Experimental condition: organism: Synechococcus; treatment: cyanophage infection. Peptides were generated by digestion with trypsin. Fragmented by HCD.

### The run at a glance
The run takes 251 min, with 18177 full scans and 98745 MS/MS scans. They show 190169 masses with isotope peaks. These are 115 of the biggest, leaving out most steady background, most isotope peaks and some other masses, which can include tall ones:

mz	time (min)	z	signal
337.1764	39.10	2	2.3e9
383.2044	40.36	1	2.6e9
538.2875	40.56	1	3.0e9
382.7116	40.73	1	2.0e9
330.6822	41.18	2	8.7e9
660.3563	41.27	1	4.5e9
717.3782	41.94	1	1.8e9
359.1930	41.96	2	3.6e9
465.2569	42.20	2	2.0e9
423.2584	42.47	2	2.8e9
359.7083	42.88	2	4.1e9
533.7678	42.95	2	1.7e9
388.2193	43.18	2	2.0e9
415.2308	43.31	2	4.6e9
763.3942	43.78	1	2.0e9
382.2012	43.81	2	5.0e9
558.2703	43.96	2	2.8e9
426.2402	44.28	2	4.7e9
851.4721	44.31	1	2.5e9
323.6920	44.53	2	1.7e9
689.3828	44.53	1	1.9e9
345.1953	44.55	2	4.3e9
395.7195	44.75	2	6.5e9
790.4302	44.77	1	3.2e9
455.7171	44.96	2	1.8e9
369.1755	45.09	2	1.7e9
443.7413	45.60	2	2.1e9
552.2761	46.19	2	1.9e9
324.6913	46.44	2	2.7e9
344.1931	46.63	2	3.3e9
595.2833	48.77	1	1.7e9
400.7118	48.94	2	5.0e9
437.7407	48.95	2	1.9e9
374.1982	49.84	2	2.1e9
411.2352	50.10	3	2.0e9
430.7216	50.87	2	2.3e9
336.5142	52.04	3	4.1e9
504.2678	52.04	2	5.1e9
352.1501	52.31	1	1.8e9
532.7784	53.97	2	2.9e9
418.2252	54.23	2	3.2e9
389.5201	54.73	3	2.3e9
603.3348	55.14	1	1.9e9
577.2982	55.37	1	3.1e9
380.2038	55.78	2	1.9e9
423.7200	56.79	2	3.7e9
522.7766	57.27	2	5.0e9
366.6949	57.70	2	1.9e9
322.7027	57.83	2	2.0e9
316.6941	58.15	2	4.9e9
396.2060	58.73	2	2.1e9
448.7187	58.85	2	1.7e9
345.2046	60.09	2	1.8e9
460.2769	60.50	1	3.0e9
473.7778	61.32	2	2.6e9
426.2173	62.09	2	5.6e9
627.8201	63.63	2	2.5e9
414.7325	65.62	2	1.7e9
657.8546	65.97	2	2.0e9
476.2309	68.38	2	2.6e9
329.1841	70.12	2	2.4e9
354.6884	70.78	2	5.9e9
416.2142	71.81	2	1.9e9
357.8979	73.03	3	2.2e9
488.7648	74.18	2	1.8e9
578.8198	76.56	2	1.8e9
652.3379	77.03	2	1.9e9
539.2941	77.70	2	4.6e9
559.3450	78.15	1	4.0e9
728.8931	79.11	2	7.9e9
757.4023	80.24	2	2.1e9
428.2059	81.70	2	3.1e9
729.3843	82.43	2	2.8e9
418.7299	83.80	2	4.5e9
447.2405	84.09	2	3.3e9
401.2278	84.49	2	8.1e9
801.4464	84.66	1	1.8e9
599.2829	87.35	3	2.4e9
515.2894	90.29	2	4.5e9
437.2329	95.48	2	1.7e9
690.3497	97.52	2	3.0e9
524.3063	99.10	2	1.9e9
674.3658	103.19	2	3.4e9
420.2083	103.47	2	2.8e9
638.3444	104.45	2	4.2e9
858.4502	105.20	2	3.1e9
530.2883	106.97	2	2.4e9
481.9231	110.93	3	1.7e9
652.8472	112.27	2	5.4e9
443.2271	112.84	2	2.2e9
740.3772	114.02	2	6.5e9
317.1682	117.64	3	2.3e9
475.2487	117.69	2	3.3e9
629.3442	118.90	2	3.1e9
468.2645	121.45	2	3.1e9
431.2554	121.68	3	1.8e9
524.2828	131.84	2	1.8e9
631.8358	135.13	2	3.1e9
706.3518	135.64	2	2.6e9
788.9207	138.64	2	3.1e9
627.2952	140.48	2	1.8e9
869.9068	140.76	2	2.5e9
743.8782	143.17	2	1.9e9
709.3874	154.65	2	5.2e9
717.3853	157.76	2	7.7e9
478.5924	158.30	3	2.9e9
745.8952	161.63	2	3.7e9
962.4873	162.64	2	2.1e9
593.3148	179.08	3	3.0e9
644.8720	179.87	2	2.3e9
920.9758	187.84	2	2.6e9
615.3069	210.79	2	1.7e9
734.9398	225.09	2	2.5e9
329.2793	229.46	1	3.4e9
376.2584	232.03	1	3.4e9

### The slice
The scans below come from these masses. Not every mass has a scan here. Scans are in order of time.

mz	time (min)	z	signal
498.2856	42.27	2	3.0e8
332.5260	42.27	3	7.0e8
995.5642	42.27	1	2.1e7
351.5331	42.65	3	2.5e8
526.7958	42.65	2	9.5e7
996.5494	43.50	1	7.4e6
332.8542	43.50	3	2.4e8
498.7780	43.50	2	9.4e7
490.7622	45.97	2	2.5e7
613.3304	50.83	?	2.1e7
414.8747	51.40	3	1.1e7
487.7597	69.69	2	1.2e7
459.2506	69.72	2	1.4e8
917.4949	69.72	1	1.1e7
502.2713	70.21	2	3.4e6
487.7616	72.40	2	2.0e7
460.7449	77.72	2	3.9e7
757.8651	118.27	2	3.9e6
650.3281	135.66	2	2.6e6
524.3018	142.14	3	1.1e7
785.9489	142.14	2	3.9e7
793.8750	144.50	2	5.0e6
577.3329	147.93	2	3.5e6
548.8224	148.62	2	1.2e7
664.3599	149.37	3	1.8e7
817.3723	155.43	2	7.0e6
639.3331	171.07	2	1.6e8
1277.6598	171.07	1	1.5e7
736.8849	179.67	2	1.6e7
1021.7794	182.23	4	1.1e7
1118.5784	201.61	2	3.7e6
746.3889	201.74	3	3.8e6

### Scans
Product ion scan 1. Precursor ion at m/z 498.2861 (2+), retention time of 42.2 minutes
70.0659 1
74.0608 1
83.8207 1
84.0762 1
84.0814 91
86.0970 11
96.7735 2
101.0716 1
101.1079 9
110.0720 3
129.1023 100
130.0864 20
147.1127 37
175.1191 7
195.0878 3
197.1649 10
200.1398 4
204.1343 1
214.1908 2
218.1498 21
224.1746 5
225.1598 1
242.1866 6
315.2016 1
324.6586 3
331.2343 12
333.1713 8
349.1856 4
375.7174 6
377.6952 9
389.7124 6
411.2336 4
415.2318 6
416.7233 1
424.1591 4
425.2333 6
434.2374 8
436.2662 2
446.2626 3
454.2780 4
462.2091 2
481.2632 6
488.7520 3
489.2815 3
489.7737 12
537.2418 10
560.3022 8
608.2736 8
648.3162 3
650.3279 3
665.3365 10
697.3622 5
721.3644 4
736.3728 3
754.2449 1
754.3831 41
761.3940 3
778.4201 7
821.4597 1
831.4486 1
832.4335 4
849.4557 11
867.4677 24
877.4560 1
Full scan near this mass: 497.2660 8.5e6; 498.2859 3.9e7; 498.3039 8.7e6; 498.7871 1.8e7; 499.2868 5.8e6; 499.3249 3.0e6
Candidate: KLGHNDLAK - 99%
Fragment assignments:
84.0814: imm K-NH3
86.0970: imm L/I
101.1079: a1
110.0720: imm H
129.1023: y1-H2O
130.0864: y1-NH3
147.1127: y1
195.0878: int. GH
200.1398: y2-H2O
214.1908: a2
218.1498: y2
224.1746: b2-H2O
225.1598: b2-NH3
242.1866: b2
324.6586: b6-NH3^2
331.2343: y3
333.1713: b6^2
349.1856: y6^2
377.6952: y7^2
389.7124: b7^2
416.7233: b8-NH3^2
424.1591: int. GHND
425.2333: b8^2
434.2374: y8^2
436.2662: b4
446.2626: y4
489.2815: prec-H2O^2
489.7737: prec-NH3^2
560.3022: y5
665.3365: b6
697.3622: y6
736.3728: y7-H2O
754.3831: y7
761.3940: b7-NH3
778.4201: b7
821.4597: a8
831.4486: b8-H2O
832.4335: b8-NH3
849.4557: b8
867.4677: y8

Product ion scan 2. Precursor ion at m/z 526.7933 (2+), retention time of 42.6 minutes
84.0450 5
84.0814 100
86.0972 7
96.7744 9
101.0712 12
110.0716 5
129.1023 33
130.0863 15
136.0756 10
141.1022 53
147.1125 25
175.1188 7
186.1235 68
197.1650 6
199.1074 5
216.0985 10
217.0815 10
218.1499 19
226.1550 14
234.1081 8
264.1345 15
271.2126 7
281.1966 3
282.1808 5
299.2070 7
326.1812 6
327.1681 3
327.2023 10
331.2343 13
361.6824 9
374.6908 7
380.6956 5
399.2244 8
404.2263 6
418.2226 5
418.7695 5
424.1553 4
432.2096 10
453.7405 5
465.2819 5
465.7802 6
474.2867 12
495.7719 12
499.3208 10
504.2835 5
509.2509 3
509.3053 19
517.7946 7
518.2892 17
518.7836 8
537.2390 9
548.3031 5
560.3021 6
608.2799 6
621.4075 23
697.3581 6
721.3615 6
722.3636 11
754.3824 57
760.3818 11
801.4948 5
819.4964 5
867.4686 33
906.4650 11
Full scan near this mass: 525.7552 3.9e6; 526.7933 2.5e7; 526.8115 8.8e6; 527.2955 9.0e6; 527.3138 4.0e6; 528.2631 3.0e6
Against scan 1, this peptide measures about 57.01 Da heavier. Recurring here: scan 1's y1, y2, y3, y5, y6, y7 and y8. Moved by the same mass, divided by the ion's charge: that scan's b2 to 299.2070, b6 to 722.3636, b6^2 to 361.6824, b7^2 to 418.2226, b8 to 906.4650.
Candidate: [Carbamidomethyl]-KLGHNDLAK - 65%; alternatively K[Carbamidomethyl]LGHNDLAK - 20%
Fragment assignments (first sequence):
84.0814: imm K-NH3
86.0972: imm L/I
110.0716: imm H
129.1023: y1-H2O
130.0863: y1-NH3
147.1125: y1
186.1235: b1
218.1499: y2
271.2126: a2
281.1966: b2-H2O
282.1808: b2-NH3
299.2070: b2
331.2343: y3
361.6824: b6^2
418.2226: b7^2
424.1553: int. GHND
453.7405: b8^2
517.7946: prec-H2O^2
518.2892: prec-NH3^2
560.3021: y5
697.3581: y6
722.3636: b6
754.3824: y7
867.4686: y8
906.4650: b8

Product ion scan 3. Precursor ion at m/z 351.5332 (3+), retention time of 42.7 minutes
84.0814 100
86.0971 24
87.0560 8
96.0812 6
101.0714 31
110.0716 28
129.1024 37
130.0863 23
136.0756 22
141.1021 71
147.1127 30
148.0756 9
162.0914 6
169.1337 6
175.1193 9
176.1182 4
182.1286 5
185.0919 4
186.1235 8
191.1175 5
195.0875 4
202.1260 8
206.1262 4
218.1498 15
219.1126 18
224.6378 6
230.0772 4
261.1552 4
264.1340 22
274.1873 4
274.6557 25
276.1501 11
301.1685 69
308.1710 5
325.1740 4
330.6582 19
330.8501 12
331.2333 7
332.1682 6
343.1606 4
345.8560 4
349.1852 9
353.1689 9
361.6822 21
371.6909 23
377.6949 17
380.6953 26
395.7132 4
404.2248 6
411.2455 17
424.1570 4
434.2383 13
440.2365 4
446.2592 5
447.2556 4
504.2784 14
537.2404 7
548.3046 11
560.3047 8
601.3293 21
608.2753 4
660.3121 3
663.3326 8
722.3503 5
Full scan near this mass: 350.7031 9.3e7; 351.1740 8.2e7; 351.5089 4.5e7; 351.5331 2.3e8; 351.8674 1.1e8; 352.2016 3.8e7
Candidate: [Carbamidomethyl]-KLGHNDLAK - 50%; alternatively K[Carbamidomethyl]LGHNDLAK - 40%
Fragment assignments (first sequence):
84.0814: imm K-NH3
86.0971: imm L/I
87.0560: imm N
110.0716: imm H
129.1024: y1-H2O
130.0863: y1-NH3
141.1021: b2-H2O^2
147.1127: y1
186.1235: b1
218.1498: y2
308.1710: int. LGH
331.2333: y3
343.1606: int. NDL
345.8560: prec-NH3^3
349.1852: y6^2
353.1689: b6-NH3^2
361.6822: b6^2
377.6949: y7^2
424.1570: int. GHND
434.2383: y8^2
446.2592: y4
560.3047: y5
722.3503: b6

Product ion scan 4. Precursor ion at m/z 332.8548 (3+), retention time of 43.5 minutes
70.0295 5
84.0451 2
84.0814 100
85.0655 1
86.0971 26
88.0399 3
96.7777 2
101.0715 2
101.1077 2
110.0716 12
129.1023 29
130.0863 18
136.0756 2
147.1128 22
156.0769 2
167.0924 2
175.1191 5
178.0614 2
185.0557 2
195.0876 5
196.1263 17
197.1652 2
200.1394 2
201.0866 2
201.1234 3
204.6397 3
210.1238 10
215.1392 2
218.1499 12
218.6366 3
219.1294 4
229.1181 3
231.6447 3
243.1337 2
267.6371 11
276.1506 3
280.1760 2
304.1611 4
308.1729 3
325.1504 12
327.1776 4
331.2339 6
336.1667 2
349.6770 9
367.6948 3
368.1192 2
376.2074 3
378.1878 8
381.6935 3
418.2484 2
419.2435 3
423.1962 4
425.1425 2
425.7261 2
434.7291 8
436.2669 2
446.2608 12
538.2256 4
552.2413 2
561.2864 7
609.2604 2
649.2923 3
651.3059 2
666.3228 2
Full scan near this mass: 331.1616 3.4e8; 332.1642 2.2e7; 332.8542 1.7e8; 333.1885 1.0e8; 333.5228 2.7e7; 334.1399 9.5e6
Against scan 1, this peptide measures about 0.98 Da heavier. Shared peaks include scan 1's b4, y1, y2, y3 and y4. Moved by the same mass, divided by the ion's charge: that scan's b6 to 666.3228, b8^2 to 425.7261, y5 to 561.2864, y6^2 to 349.6770, y7^2 to 378.1878.
Candidate: KLGHN[Deamidated]DLAK - 99%
Fragment assignments:
84.0814: imm K-NH3
86.0971: imm L/I
88.0399: imm D
101.1077: a1
110.0716: imm H
129.1023: y1-H2O
130.0863: y1-NH3
147.1128: y1
167.0924: int. GH-CO
195.0876: int. GH
200.1394: y2-H2O
201.1234: y2-NH3
210.1238: b4-NH3^2
218.1499: y2
218.6366: b4^2
229.1181: int. DL
267.6371: b5-NH3^2
276.1506: b5^2
308.1729: int. LGH
325.1504: b6-NH3^2
327.1776: prec-NH3^3
331.2339: y3
349.6770: y6^2
368.1192: int. HN[Deamidated]D
378.1878: y7^2
381.6935: b7-NH3^2
419.2435: b4-NH3
423.1962: int. LGHN[Deamidated]
425.1425: int. GHN[Deamidated]D
425.7261: b8^2
434.7291: y8^2
436.2669: b4
446.2608: y4
561.2864: y5
649.2923: b6-NH3
666.3228: b6

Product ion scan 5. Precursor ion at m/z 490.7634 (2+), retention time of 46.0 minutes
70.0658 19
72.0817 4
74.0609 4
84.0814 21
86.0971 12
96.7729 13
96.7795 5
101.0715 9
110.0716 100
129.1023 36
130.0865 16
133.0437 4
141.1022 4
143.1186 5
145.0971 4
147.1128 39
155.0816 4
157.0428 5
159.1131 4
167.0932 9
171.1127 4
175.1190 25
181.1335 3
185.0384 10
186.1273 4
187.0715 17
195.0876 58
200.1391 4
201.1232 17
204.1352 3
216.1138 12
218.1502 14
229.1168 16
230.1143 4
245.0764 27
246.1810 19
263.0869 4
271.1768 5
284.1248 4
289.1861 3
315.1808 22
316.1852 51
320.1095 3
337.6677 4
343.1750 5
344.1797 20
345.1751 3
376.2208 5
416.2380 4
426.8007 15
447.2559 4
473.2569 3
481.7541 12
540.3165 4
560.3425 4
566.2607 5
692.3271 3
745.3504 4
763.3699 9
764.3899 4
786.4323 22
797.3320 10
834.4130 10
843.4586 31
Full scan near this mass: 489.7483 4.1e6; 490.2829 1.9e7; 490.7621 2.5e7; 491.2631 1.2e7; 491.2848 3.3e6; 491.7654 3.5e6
Candidate: HGPEIASAAK - 99%
Fragment assignments:
70.0658: imm P
84.0814: imm K-NH3
86.0971: imm L/I
110.0716: imm H
129.1023: y1-H2O
130.0865: y1-NH3
147.1128: y1
155.0816: int. GP
167.0932: a2
195.0876: b2
200.1391: y2-H2O
201.1232: y2-NH3
218.1502: y2
230.1143: int. ASA
271.1768: y3-H2O
284.1248: int. GPE
289.1861: y3
337.6677: b7-H2O^2
376.2208: y4
447.2559: y5
481.7541: prec-H2O^2
560.3425: y6
692.3271: b7
745.3504: b8-H2O
763.3699: b8
786.4323: y8
834.4130: b9
843.4586: y9

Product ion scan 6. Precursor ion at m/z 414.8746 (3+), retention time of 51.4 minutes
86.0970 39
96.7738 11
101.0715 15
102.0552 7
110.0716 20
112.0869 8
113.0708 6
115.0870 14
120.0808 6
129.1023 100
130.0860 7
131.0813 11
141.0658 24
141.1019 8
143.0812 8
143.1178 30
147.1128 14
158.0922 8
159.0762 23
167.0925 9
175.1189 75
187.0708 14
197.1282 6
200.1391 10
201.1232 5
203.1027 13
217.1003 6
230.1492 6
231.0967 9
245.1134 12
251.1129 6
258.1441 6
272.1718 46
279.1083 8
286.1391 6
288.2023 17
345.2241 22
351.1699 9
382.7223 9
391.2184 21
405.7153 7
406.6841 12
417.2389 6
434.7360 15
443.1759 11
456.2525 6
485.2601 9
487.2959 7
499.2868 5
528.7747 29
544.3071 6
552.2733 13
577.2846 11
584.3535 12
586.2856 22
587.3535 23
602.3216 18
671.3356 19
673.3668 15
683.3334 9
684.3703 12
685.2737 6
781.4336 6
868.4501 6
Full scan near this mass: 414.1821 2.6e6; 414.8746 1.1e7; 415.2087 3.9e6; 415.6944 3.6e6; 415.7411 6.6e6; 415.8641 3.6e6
Candidate: ADSTSH[Carbamidomethyl]GIIER - 75%
Fragment assignments:
86.0970: imm L/I
102.0552: imm E
110.0716: imm H
112.0869: imm R-NH3
158.0922: y1-NH3
159.0762: a2
175.1189: y1
187.0708: b2
391.2184: y6^2
417.2389: y3
434.7360: y7^2
485.2601: y8^2
528.7747: y9^2
577.2846: y10-H2O^2
586.2856: y10^2
587.3535: y5
781.4336: y6
868.4501: y7

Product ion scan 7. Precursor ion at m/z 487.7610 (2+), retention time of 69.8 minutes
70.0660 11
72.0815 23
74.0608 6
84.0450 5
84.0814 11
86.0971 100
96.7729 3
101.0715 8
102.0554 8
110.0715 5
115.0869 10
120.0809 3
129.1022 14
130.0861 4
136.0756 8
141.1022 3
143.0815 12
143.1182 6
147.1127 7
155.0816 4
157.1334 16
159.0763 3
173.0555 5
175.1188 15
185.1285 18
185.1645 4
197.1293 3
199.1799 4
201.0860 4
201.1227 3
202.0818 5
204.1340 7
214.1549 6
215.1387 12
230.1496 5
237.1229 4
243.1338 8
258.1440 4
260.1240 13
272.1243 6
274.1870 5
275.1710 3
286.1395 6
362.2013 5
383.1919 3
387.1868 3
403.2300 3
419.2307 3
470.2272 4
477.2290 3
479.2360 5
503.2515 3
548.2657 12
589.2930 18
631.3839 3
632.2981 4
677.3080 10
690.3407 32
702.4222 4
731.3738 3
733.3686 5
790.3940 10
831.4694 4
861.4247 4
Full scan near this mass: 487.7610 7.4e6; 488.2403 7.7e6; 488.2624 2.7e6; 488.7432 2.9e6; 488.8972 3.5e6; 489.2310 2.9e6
Candidate: unknown

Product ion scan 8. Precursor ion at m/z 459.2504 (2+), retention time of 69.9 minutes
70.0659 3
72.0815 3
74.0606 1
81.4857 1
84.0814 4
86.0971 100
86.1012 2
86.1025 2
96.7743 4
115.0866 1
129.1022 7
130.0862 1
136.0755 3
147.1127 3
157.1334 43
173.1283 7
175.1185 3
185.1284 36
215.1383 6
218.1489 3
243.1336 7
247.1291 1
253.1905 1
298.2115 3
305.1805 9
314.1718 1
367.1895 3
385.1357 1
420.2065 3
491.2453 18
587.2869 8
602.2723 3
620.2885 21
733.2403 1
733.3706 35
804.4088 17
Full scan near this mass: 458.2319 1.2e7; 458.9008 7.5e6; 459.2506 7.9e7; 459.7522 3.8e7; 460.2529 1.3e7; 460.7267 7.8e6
Candidate: LALEADSAK - 99%
Fragment assignments:
84.0814: imm K-NH3
86.0971: imm L/I
129.1022: y1-H2O
130.0862: y1-NH3
147.1127: y1
157.1334: a2
185.1284: b2
215.1383: int. LE-CO
218.1489: y2
243.1336: int. LE
298.2115: b3
305.1805: y3
314.1718: int. ALE
367.1895: y7^2
420.2065: y4
491.2453: y5
602.2723: y6-H2O
620.2885: y6
733.3706: y7
804.4088: y8

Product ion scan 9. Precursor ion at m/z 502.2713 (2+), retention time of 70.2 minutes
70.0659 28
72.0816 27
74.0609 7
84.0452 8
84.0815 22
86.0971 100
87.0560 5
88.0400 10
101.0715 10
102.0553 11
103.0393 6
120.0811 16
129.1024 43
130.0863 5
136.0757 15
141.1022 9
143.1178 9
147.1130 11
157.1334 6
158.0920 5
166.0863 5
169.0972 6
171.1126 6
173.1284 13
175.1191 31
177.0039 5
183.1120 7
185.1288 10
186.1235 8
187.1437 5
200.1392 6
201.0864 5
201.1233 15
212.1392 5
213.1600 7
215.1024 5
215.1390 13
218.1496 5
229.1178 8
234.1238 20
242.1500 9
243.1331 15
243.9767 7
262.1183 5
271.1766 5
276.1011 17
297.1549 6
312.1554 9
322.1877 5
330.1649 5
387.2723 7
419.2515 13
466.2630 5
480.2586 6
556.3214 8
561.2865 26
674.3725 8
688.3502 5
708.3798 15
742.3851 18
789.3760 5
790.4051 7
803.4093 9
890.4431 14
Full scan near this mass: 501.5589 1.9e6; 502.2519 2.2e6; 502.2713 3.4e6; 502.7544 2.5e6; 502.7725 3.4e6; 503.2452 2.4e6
Candidate: LSELPESTK - 85%
Fragment assignments:
70.0659: imm P
74.0609: imm T
84.0452: imm E-H2O
84.0815: imm K-NH3
86.0971: imm L/I
102.0553: imm E
129.1024: y1-H2O
130.0863: y1-NH3
147.1130: y1
173.1284: a2
183.1120: b2-H2O
201.1233: b2
312.1554: b3-H2O
330.1649: b3
561.2865: y5
674.3725: y6
803.4093: y7
890.4431: y8

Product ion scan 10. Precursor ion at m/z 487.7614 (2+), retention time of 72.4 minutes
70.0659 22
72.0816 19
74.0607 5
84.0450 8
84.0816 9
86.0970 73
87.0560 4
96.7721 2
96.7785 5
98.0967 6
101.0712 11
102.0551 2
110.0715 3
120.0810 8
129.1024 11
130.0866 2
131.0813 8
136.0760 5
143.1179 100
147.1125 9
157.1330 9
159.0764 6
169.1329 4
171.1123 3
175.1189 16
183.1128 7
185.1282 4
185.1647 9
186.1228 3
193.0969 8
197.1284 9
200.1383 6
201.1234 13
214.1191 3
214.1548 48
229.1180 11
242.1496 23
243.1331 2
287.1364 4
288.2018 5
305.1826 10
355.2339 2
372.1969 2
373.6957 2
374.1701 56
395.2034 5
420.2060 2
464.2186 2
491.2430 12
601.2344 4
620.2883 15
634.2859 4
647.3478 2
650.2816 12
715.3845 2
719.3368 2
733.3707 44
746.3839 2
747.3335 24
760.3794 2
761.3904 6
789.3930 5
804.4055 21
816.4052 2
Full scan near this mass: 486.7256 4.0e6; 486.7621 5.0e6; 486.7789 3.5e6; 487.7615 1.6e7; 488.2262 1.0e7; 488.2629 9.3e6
Compared with scan 8, this peptide measures about 57.02 Da heavier. Shared peaks include scan 8's y1, y3, y4, y5, y6, y7 and y8. Shifted by that mass: scan 8's b2 to 242.1496, b3 to 355.2339.
Candidate: [Carbamidomethyl]-LALEADSAK - 85%
Fragment assignments:
84.0450: imm E-H2O
84.0816: imm K-NH3
86.0970: imm L/I
102.0551: imm E
129.1024: y1-H2O
130.0866: y1-NH3
131.0813: int. SA-CO
143.1179: a1
147.1125: y1
157.1330: int. AL-CO
159.0764: int. SA
171.1123: b1
185.1282: int. AL
200.1383: y2-H2O
201.1234: y2-NH3
214.1548: a2
242.1496: b2
243.1331: int. LE
305.1826: y3
355.2339: b3
420.2060: y4
491.2430: y5
620.2883: y6
733.3707: y7
804.4055: y8

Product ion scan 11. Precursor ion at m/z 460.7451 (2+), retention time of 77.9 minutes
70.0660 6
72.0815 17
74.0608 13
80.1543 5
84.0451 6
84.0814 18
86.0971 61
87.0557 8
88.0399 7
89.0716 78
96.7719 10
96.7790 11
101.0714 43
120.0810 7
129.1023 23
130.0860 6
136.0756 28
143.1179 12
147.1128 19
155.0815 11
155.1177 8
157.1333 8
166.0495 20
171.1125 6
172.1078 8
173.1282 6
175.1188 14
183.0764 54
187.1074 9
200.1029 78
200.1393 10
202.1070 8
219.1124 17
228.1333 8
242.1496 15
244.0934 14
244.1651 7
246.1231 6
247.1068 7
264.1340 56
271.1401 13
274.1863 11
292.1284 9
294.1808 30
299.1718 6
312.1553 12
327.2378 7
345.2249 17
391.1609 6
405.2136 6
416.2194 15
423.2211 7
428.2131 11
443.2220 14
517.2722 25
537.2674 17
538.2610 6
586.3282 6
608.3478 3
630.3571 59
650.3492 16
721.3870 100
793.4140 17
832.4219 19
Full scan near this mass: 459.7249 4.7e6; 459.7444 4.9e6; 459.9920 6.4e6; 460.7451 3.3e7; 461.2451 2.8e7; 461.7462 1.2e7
Candidate: AQALNEFK - 99%
Fragment assignments:
84.0451: imm E-H2O
84.0814: imm K-NH3
86.0971: imm L/I
87.0557: imm N
101.0714: imm Q
120.0810: imm F
129.1023: y1-H2O
130.0860: y1-NH3
147.1128: y1
172.1078: a2
183.0764: b2-NH3
200.1029: b2
271.1401: b3
294.1808: y2
299.1718: int. ALN
391.1609: int. NEF
405.2136: y3-H2O
416.2194: y7-H2O^2
423.2211: y3
428.2131: int. ALNE
537.2674: y4
650.3492: y5
721.3870: y6
832.4219: y7-NH3

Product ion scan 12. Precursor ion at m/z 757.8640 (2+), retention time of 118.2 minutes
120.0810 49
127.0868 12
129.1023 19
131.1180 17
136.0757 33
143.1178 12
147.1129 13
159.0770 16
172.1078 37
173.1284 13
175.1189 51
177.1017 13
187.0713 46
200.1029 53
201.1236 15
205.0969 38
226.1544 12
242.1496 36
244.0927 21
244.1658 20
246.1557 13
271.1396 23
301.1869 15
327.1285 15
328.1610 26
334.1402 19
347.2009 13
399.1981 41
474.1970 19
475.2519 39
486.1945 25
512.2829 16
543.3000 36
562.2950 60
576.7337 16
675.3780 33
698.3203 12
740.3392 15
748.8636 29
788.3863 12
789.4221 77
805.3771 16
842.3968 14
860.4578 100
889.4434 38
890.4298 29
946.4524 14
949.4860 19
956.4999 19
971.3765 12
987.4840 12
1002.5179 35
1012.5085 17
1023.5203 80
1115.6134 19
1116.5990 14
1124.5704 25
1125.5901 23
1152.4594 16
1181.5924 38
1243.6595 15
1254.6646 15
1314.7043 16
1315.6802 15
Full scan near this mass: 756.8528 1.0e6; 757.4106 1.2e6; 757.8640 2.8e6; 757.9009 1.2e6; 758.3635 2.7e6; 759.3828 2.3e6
Candidate: FGEGTYANLSQTAR - 99%
Fragment assignments:
120.0810: imm F
136.0757: imm Y
159.0770: int. GT
173.1284: int. LS-CO
175.1189: y1
177.1017: a2
187.0713: int. GE
201.1236: int. LS
205.0969: b2
244.0927: int. GEG
246.1557: y2
334.1402: b3
347.2009: y3
474.1970: b5-H2O
562.2950: y5
675.3780: y6
748.8636: prec-H2O^2
789.4221: y7
860.4578: y8
1023.5203: y9
1124.5704: y10
1181.5924: y11

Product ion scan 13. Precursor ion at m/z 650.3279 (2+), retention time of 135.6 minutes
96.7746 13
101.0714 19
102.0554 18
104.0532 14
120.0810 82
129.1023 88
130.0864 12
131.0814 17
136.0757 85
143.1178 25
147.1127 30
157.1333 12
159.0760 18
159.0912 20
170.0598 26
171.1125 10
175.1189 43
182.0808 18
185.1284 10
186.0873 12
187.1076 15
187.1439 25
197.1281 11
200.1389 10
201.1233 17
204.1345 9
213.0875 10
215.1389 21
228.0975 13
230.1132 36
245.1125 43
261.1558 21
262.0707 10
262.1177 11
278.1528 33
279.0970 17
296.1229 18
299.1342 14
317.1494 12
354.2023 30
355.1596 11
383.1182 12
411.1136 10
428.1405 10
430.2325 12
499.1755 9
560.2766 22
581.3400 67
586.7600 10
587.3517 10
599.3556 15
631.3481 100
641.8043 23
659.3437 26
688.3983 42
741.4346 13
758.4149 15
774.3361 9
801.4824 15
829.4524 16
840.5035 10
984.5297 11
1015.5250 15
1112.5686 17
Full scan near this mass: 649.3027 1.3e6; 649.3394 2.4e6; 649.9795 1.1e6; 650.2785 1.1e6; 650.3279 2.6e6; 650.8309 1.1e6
Candidate: WPDAAVVAAGADR with an M+1 precursor - 90%
Fragment assignments:
159.0912: imm W
175.1189: y1
560.2766: y6
659.3437: y7
758.4149: y8
829.4524: y9
1015.5250: y11
1112.5686: y12

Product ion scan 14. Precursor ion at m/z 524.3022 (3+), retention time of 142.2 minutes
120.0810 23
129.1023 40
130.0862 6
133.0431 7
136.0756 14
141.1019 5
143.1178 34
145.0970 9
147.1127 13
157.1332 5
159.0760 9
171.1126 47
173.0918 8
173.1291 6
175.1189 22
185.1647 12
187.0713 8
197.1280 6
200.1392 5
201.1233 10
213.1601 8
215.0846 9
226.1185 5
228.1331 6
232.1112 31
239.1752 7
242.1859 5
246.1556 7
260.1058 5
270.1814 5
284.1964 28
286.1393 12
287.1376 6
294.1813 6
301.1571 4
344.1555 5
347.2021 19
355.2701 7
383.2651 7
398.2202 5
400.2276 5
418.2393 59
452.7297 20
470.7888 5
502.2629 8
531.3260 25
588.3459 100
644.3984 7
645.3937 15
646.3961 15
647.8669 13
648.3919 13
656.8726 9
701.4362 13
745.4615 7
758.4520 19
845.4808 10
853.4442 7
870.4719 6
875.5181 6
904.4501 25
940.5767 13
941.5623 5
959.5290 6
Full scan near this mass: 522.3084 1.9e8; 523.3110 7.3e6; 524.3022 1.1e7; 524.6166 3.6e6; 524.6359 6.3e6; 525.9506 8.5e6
Candidate: VALVTGANSGLGLATAR - 99%
Fragment assignments:
143.1178: a2
145.0970: int. AT-CO
159.0760: int. TG
171.1126: b2
173.0918: int. AT
173.1291: int. VT-CO
175.1189: y1
185.1647: int. LV-CO
201.1233: int. VT
213.1601: int. LV
228.1331: int. GLG
246.1556: y2
284.1964: b3
344.1555: int. TGAN
347.2021: y3
355.2701: a4
383.2651: b4
400.2276: y4-H2O
418.2393: y4
531.3260: y5
588.3459: y6
701.4362: y7
758.4520: y8
845.4808: y9
853.4442: b10-NH3
870.4719: b10
959.5290: y10

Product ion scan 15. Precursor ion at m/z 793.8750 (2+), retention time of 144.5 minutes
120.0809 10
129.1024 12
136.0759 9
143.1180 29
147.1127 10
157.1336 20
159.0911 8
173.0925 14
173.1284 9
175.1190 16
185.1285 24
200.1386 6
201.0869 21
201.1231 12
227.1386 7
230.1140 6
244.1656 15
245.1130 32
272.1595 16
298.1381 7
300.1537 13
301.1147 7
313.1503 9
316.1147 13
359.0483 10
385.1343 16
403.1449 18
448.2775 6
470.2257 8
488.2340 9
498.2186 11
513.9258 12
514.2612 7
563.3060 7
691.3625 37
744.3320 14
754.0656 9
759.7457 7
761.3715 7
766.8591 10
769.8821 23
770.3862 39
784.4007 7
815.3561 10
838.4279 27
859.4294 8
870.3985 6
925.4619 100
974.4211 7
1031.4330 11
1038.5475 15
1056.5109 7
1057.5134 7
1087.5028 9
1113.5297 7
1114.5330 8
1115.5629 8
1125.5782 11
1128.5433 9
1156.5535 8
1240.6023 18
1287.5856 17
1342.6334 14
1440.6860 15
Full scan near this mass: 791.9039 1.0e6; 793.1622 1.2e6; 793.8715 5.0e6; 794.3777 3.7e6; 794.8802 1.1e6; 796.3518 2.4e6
Candidate: [Carbamidomethyl]-LEAELEEREWPE - 25%; alternatively LE[Carbamidomethyl]AELEEREWPE - 15%
Fragment assignments (first sequence):
143.1180: a1
159.0911: imm W
245.1130: y2
272.1595: a2
300.1537: b2
514.2612: b8^2
974.4211: y7
1087.5028: y8
1156.5535: b9
1287.5856: y10
1342.6334: b10

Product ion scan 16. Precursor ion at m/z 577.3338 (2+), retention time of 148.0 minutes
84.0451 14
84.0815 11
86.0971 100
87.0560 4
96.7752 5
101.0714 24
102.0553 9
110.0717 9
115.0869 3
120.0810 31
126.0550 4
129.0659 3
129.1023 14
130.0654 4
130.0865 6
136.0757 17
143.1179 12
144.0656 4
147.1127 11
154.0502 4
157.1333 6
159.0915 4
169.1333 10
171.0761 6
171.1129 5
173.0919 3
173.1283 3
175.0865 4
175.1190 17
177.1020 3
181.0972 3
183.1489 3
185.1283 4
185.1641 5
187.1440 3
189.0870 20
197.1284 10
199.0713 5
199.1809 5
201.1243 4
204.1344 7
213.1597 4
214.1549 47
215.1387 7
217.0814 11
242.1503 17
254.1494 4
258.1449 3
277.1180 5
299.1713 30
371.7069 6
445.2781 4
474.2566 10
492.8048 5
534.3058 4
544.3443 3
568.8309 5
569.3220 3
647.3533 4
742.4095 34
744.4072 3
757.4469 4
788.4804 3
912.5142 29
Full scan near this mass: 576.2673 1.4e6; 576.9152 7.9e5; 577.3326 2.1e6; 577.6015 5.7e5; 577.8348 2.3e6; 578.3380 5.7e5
Candidate: [Carbamidomethyl]-ALGLPEEIVR - 80%
Fragment assignments:
84.0451: imm E-H2O
86.0971: imm L/I
101.0714: a1
102.0553: imm E
129.0659: b1
143.1179: int. LG-CO
171.1129: int. LG
175.1190: y1
185.1641: int. IV-CO
213.1597: int. IV
214.1549: a2
242.1503: b2
299.1713: b3
371.7069: y6^2
742.4095: y6
912.5142: y8

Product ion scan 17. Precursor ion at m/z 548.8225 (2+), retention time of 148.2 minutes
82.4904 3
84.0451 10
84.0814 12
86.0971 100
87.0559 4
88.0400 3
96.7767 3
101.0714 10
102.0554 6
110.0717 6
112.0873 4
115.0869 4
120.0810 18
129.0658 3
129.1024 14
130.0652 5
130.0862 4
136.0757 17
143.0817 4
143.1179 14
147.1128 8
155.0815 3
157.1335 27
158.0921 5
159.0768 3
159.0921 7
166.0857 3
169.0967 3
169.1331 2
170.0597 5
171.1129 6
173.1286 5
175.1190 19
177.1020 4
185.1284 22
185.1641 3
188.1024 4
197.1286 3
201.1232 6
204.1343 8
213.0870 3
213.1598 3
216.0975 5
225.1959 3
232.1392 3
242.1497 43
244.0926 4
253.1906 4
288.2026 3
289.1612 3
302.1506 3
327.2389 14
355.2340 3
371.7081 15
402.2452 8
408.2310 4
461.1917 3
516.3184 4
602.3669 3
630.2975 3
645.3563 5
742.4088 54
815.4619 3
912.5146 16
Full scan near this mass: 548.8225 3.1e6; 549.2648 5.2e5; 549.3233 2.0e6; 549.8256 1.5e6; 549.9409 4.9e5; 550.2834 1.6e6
Candidate: ALGLPEEIVR - 99%
Fragment assignments:
84.0451: imm E-H2O
86.0971: imm L/I
102.0554: imm E
112.0873: imm R-NH3
143.1179: int. LG-CO
157.1335: a2
158.0921: y1-NH3
171.1129: int. LG
175.1190: y1
185.1284: b2
185.1641: int. IV-CO
213.1598: int. IV
242.1497: b3
327.2389: a4
355.2340: b4
371.7081: y6^2
516.3184: y4
645.3563: y5
742.4088: y6
912.5146: y8

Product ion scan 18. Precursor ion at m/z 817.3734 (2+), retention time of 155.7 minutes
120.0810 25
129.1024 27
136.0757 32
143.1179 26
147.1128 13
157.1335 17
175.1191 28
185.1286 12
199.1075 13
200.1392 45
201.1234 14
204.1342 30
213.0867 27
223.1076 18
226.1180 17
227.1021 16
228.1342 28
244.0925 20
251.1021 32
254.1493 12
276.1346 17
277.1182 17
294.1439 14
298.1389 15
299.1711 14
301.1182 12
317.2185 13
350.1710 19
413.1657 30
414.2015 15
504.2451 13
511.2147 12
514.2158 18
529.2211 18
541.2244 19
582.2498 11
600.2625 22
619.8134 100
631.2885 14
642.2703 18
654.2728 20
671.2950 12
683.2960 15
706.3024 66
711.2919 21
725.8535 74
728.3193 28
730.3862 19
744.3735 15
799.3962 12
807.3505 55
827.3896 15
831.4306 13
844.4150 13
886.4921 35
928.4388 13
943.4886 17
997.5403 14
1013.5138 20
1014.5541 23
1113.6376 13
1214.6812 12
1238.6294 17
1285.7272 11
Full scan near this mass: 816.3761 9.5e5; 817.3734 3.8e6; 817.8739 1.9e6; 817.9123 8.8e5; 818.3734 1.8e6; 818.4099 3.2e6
Candidate: [Carbamidomethyl]-GIADDAAGVTPEADQF - 70%
Fragment assignments:
120.0810: imm F
200.1392: a2
228.1342: b2
276.1346: y2-H2O
277.1182: y2-NH3
294.1439: y2
298.1389: int. PEA
299.1711: b3
413.1657: int. PEAD
414.2015: b4
511.2147: b5-H2O
529.2211: b5
541.2244: int. PEADQ
582.2498: b6-H2O
600.2625: b6
671.2950: b7
706.3024: y6
728.3193: b8
799.3962: a9
807.3505: y7
827.3896: b9
928.4388: b10

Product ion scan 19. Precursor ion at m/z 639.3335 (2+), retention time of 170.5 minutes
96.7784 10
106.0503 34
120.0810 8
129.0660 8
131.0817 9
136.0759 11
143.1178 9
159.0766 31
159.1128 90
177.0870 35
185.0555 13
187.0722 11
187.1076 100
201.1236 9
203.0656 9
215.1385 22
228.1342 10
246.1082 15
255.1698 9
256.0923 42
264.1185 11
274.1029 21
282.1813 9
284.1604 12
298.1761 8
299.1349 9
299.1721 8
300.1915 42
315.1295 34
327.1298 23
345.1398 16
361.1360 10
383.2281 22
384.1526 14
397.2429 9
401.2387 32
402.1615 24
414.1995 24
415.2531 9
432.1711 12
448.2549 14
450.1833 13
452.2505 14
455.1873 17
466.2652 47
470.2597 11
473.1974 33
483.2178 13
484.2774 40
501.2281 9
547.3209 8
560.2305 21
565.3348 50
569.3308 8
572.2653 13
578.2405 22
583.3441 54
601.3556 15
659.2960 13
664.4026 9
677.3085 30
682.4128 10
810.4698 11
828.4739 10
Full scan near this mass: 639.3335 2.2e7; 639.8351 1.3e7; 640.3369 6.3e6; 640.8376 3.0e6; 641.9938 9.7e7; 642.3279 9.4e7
Candidate: SVITTVVGAADSAS - 99%
Fragment assignments:
106.0503: y1
129.0660: int. GA
159.0766: y2-H2O
159.1128: a2
177.0870: y2
185.0555: int. DS-H2O
187.0722: int. AD
187.1076: b2
201.1236: int. TV
203.0656: int. DS
215.1385: int. IT
228.1342: int. VGA
246.1082: y3-H2O
256.0923: int. ADS-H2O
264.1185: y3
274.1029: int. ADS
282.1813: b3-H2O
299.1721: int. VGAA
300.1915: b3
315.1295: int. GAAD
345.1398: int. AADS
361.1360: y4-H2O
383.2281: b4-H2O
401.2387: b4
415.2531: int. VITT
432.1711: y5-H2O
450.1833: y5
484.2774: b5-H2O
560.2305: y7-H2O
578.2405: y7
583.3441: b6-H2O
601.3556: b6
659.2960: y8-H2O
677.3085: y8
682.4128: b7-H2O
810.4698: b9-H2O
828.4739: b9

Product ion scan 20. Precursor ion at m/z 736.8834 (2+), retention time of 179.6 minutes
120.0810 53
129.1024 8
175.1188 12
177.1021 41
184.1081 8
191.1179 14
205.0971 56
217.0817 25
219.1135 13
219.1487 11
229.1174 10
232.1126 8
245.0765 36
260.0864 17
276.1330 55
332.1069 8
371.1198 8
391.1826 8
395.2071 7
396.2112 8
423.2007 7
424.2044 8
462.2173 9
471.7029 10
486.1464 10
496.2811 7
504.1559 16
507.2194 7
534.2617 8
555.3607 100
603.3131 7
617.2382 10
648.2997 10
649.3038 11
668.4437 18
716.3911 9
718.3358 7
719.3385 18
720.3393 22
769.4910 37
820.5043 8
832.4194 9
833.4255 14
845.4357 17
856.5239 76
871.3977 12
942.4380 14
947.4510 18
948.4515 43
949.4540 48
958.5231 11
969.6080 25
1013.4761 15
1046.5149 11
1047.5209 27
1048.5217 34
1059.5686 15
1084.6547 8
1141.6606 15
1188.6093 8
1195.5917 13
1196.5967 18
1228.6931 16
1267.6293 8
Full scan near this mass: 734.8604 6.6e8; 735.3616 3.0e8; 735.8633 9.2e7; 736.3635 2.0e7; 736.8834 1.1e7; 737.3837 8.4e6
Candidate: DESGDLSTLPGLLR - 99%
Fragment assignments:
175.1188: y1
217.0817: a2
245.0765: b2
260.0864: int. SGD
332.1069: b3
371.1198: b4-H2O
486.1464: b5-H2O
504.1559: b5
555.3607: y5
617.2382: b6
668.4437: y6
769.4910: y7
856.5239: y8
969.6080: y9
1141.6606: y11
1228.6931: y12

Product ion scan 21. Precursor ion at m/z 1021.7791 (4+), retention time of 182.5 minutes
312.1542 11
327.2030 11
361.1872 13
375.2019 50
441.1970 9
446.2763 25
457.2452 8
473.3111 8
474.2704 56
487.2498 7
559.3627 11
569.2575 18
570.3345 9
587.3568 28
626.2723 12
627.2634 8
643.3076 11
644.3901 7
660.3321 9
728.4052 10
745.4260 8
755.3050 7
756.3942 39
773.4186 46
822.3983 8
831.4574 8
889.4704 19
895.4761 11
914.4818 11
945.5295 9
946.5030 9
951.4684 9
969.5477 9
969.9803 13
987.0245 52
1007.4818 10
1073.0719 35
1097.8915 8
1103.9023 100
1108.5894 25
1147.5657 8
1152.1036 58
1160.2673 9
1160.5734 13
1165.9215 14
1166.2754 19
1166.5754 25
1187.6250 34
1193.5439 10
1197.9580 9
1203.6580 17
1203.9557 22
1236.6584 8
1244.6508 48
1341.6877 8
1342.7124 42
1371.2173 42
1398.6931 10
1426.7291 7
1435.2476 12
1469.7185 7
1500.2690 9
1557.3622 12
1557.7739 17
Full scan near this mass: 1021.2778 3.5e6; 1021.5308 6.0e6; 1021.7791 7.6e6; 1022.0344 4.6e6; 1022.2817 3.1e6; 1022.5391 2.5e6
Candidate: IFNVLGEPVDEQGPVNASATAPIH[Oxidation]RDAPNLTELETKPK - 10%; alternatively IFNVLGEPVDEQGPVNASATAP[Oxidation]IHRDAPNLTELETKPK - 10%; alternatively IFNVLGEPVDEQGPVNASATAPIHRDAP[Oxidation]NLTELETKPK - 10%; alternatively IFNVLGEPVDEQGP[Oxidation]VNASATAPIHRDAPNLTELETKPK - 5%
Fragment assignments (first sequence):
312.1542: int. PVD
327.2030: int. NVL
361.1872: int. FNV
375.2019: b3
441.1970: int. EPVD
446.2763: a4
457.2452: b4-NH3
473.3111: y4
474.2704: b4
559.3627: a5
569.2575: int. PVDEQ
570.3345: b5-NH3
587.3568: b5
745.4260: a7
756.3942: b7-NH3
773.4186: b7
945.5295: y8
969.5477: b9
1147.5657: y32^3
1166.5754: y33^3
1236.6584: y23-H2O^2
1341.6877: b12
1398.6931: b13

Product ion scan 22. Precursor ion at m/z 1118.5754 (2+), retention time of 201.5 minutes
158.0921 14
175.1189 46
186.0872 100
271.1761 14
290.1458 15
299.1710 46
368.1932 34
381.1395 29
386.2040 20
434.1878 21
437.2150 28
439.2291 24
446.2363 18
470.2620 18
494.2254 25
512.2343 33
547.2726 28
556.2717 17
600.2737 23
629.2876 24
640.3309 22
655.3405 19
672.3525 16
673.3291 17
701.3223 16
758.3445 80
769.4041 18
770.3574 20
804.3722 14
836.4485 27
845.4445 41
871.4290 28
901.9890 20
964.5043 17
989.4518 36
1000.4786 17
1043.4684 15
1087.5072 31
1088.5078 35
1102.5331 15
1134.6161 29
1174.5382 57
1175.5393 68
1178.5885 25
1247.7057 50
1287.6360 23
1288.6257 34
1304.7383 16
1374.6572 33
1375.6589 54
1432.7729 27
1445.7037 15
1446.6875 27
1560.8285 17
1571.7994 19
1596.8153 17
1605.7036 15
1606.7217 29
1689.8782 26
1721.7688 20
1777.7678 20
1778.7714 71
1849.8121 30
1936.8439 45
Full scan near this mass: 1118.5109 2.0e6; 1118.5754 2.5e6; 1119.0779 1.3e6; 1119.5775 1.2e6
Candidate: EGPDLKPVQGLLGGAGAELVDGGS - 90%
Fragment assignments:
186.0872: int. GGA
299.1710: int. QGL
381.1395: b4-H2O
434.1878: y5
494.2254: b5-H2O
512.2343: b5
547.2726: y6
640.3309: b6
804.3722: y9
836.4485: b8
845.4445: b18^2
901.9890: b19^2
964.5043: b9
989.4518: y12
1102.5331: y13
1134.6161: b11
1247.7057: b12
1304.7383: b13
1432.7729: b15
1560.8285: b17
1596.8153: y18
1689.8782: b18

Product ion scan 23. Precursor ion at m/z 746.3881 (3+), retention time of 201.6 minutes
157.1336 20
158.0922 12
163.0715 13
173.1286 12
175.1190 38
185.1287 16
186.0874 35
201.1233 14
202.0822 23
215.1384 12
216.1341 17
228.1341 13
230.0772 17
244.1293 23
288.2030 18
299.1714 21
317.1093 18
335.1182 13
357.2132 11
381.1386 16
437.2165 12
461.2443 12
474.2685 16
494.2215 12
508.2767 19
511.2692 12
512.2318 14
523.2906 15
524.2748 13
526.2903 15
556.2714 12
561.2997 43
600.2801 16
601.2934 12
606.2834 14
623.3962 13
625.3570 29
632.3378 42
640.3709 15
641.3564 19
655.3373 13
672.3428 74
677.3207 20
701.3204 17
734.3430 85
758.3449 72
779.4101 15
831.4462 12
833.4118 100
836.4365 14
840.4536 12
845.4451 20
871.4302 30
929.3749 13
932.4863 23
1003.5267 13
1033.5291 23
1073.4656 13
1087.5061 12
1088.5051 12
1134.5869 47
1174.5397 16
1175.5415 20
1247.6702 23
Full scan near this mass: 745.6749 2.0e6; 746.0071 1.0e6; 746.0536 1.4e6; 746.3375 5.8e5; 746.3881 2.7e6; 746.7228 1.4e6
Candidate: EGPDLKPVQGLLGGAGAELVDGGS with an M+1 precursor - 90%
Fragment assignments:
163.0715: y2
202.0822: y3-H2O
317.1093: y4-H2O
335.1182: y4
381.1386: b4-H2O
494.2215: b5-H2O
511.2692: b10^2
512.2318: b5
836.4365: b8
845.4451: b18^2
1003.5267: b10-H2O

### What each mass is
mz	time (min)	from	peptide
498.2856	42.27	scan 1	KLGHNDLAK
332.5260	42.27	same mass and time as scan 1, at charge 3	KLGHNDLAK
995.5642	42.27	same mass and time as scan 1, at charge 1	KLGHNDLAK
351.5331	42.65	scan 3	[Carbamidomethyl]-KLGHNDLAK (site uncertain)
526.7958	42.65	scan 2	[Carbamidomethyl]-KLGHNDLAK (site uncertain)
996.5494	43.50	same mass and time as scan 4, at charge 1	KLGHN[Deamidated]DLAK
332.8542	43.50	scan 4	KLGHN[Deamidated]DLAK
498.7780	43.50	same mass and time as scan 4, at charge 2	KLGHN[Deamidated]DLAK
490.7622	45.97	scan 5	HGPEIASAAK
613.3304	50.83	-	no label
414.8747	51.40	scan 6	ADSTSH[Carbamidomethyl]GIIER (uncertain)
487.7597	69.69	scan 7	no label
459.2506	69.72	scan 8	LALEADSAK
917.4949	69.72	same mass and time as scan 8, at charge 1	LALEADSAK
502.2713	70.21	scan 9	LSELPESTK
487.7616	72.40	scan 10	[Carbamidomethyl]-LALEADSAK
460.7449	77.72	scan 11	AQALNEFK
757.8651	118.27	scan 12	FGEGTYANLSQTAR
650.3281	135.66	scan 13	WPDAAVVAAGADR with an M+1 precursor
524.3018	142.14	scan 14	VALVTGANSGLGLATAR
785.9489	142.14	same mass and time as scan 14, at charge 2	VALVTGANSGLGLATAR
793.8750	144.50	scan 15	[Carbamidomethyl]-LEAELEEREWPE (only a guess)
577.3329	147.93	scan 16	[Carbamidomethyl]-ALGLPEEIVR (uncertain)
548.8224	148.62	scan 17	ALGLPEEIVR
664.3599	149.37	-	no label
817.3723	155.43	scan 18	[Carbamidomethyl]-GIADDAAGVTPEADQF (uncertain)
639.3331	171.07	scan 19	SVITTVVGAADSAS
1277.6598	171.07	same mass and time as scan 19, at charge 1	SVITTVVGAADSAS
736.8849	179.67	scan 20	DESGDLSTLPGLLR
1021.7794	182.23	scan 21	IFNVLGEPVDEQGPVNASATAPIH[Oxidation]RDAPNLTELETKPK (only a guess)
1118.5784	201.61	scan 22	EGPDLKPVQGLLGGAGAELVDGGS
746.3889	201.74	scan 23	EGPDLKPVQGLLGGAGAELVDGGS with an M+1 precursor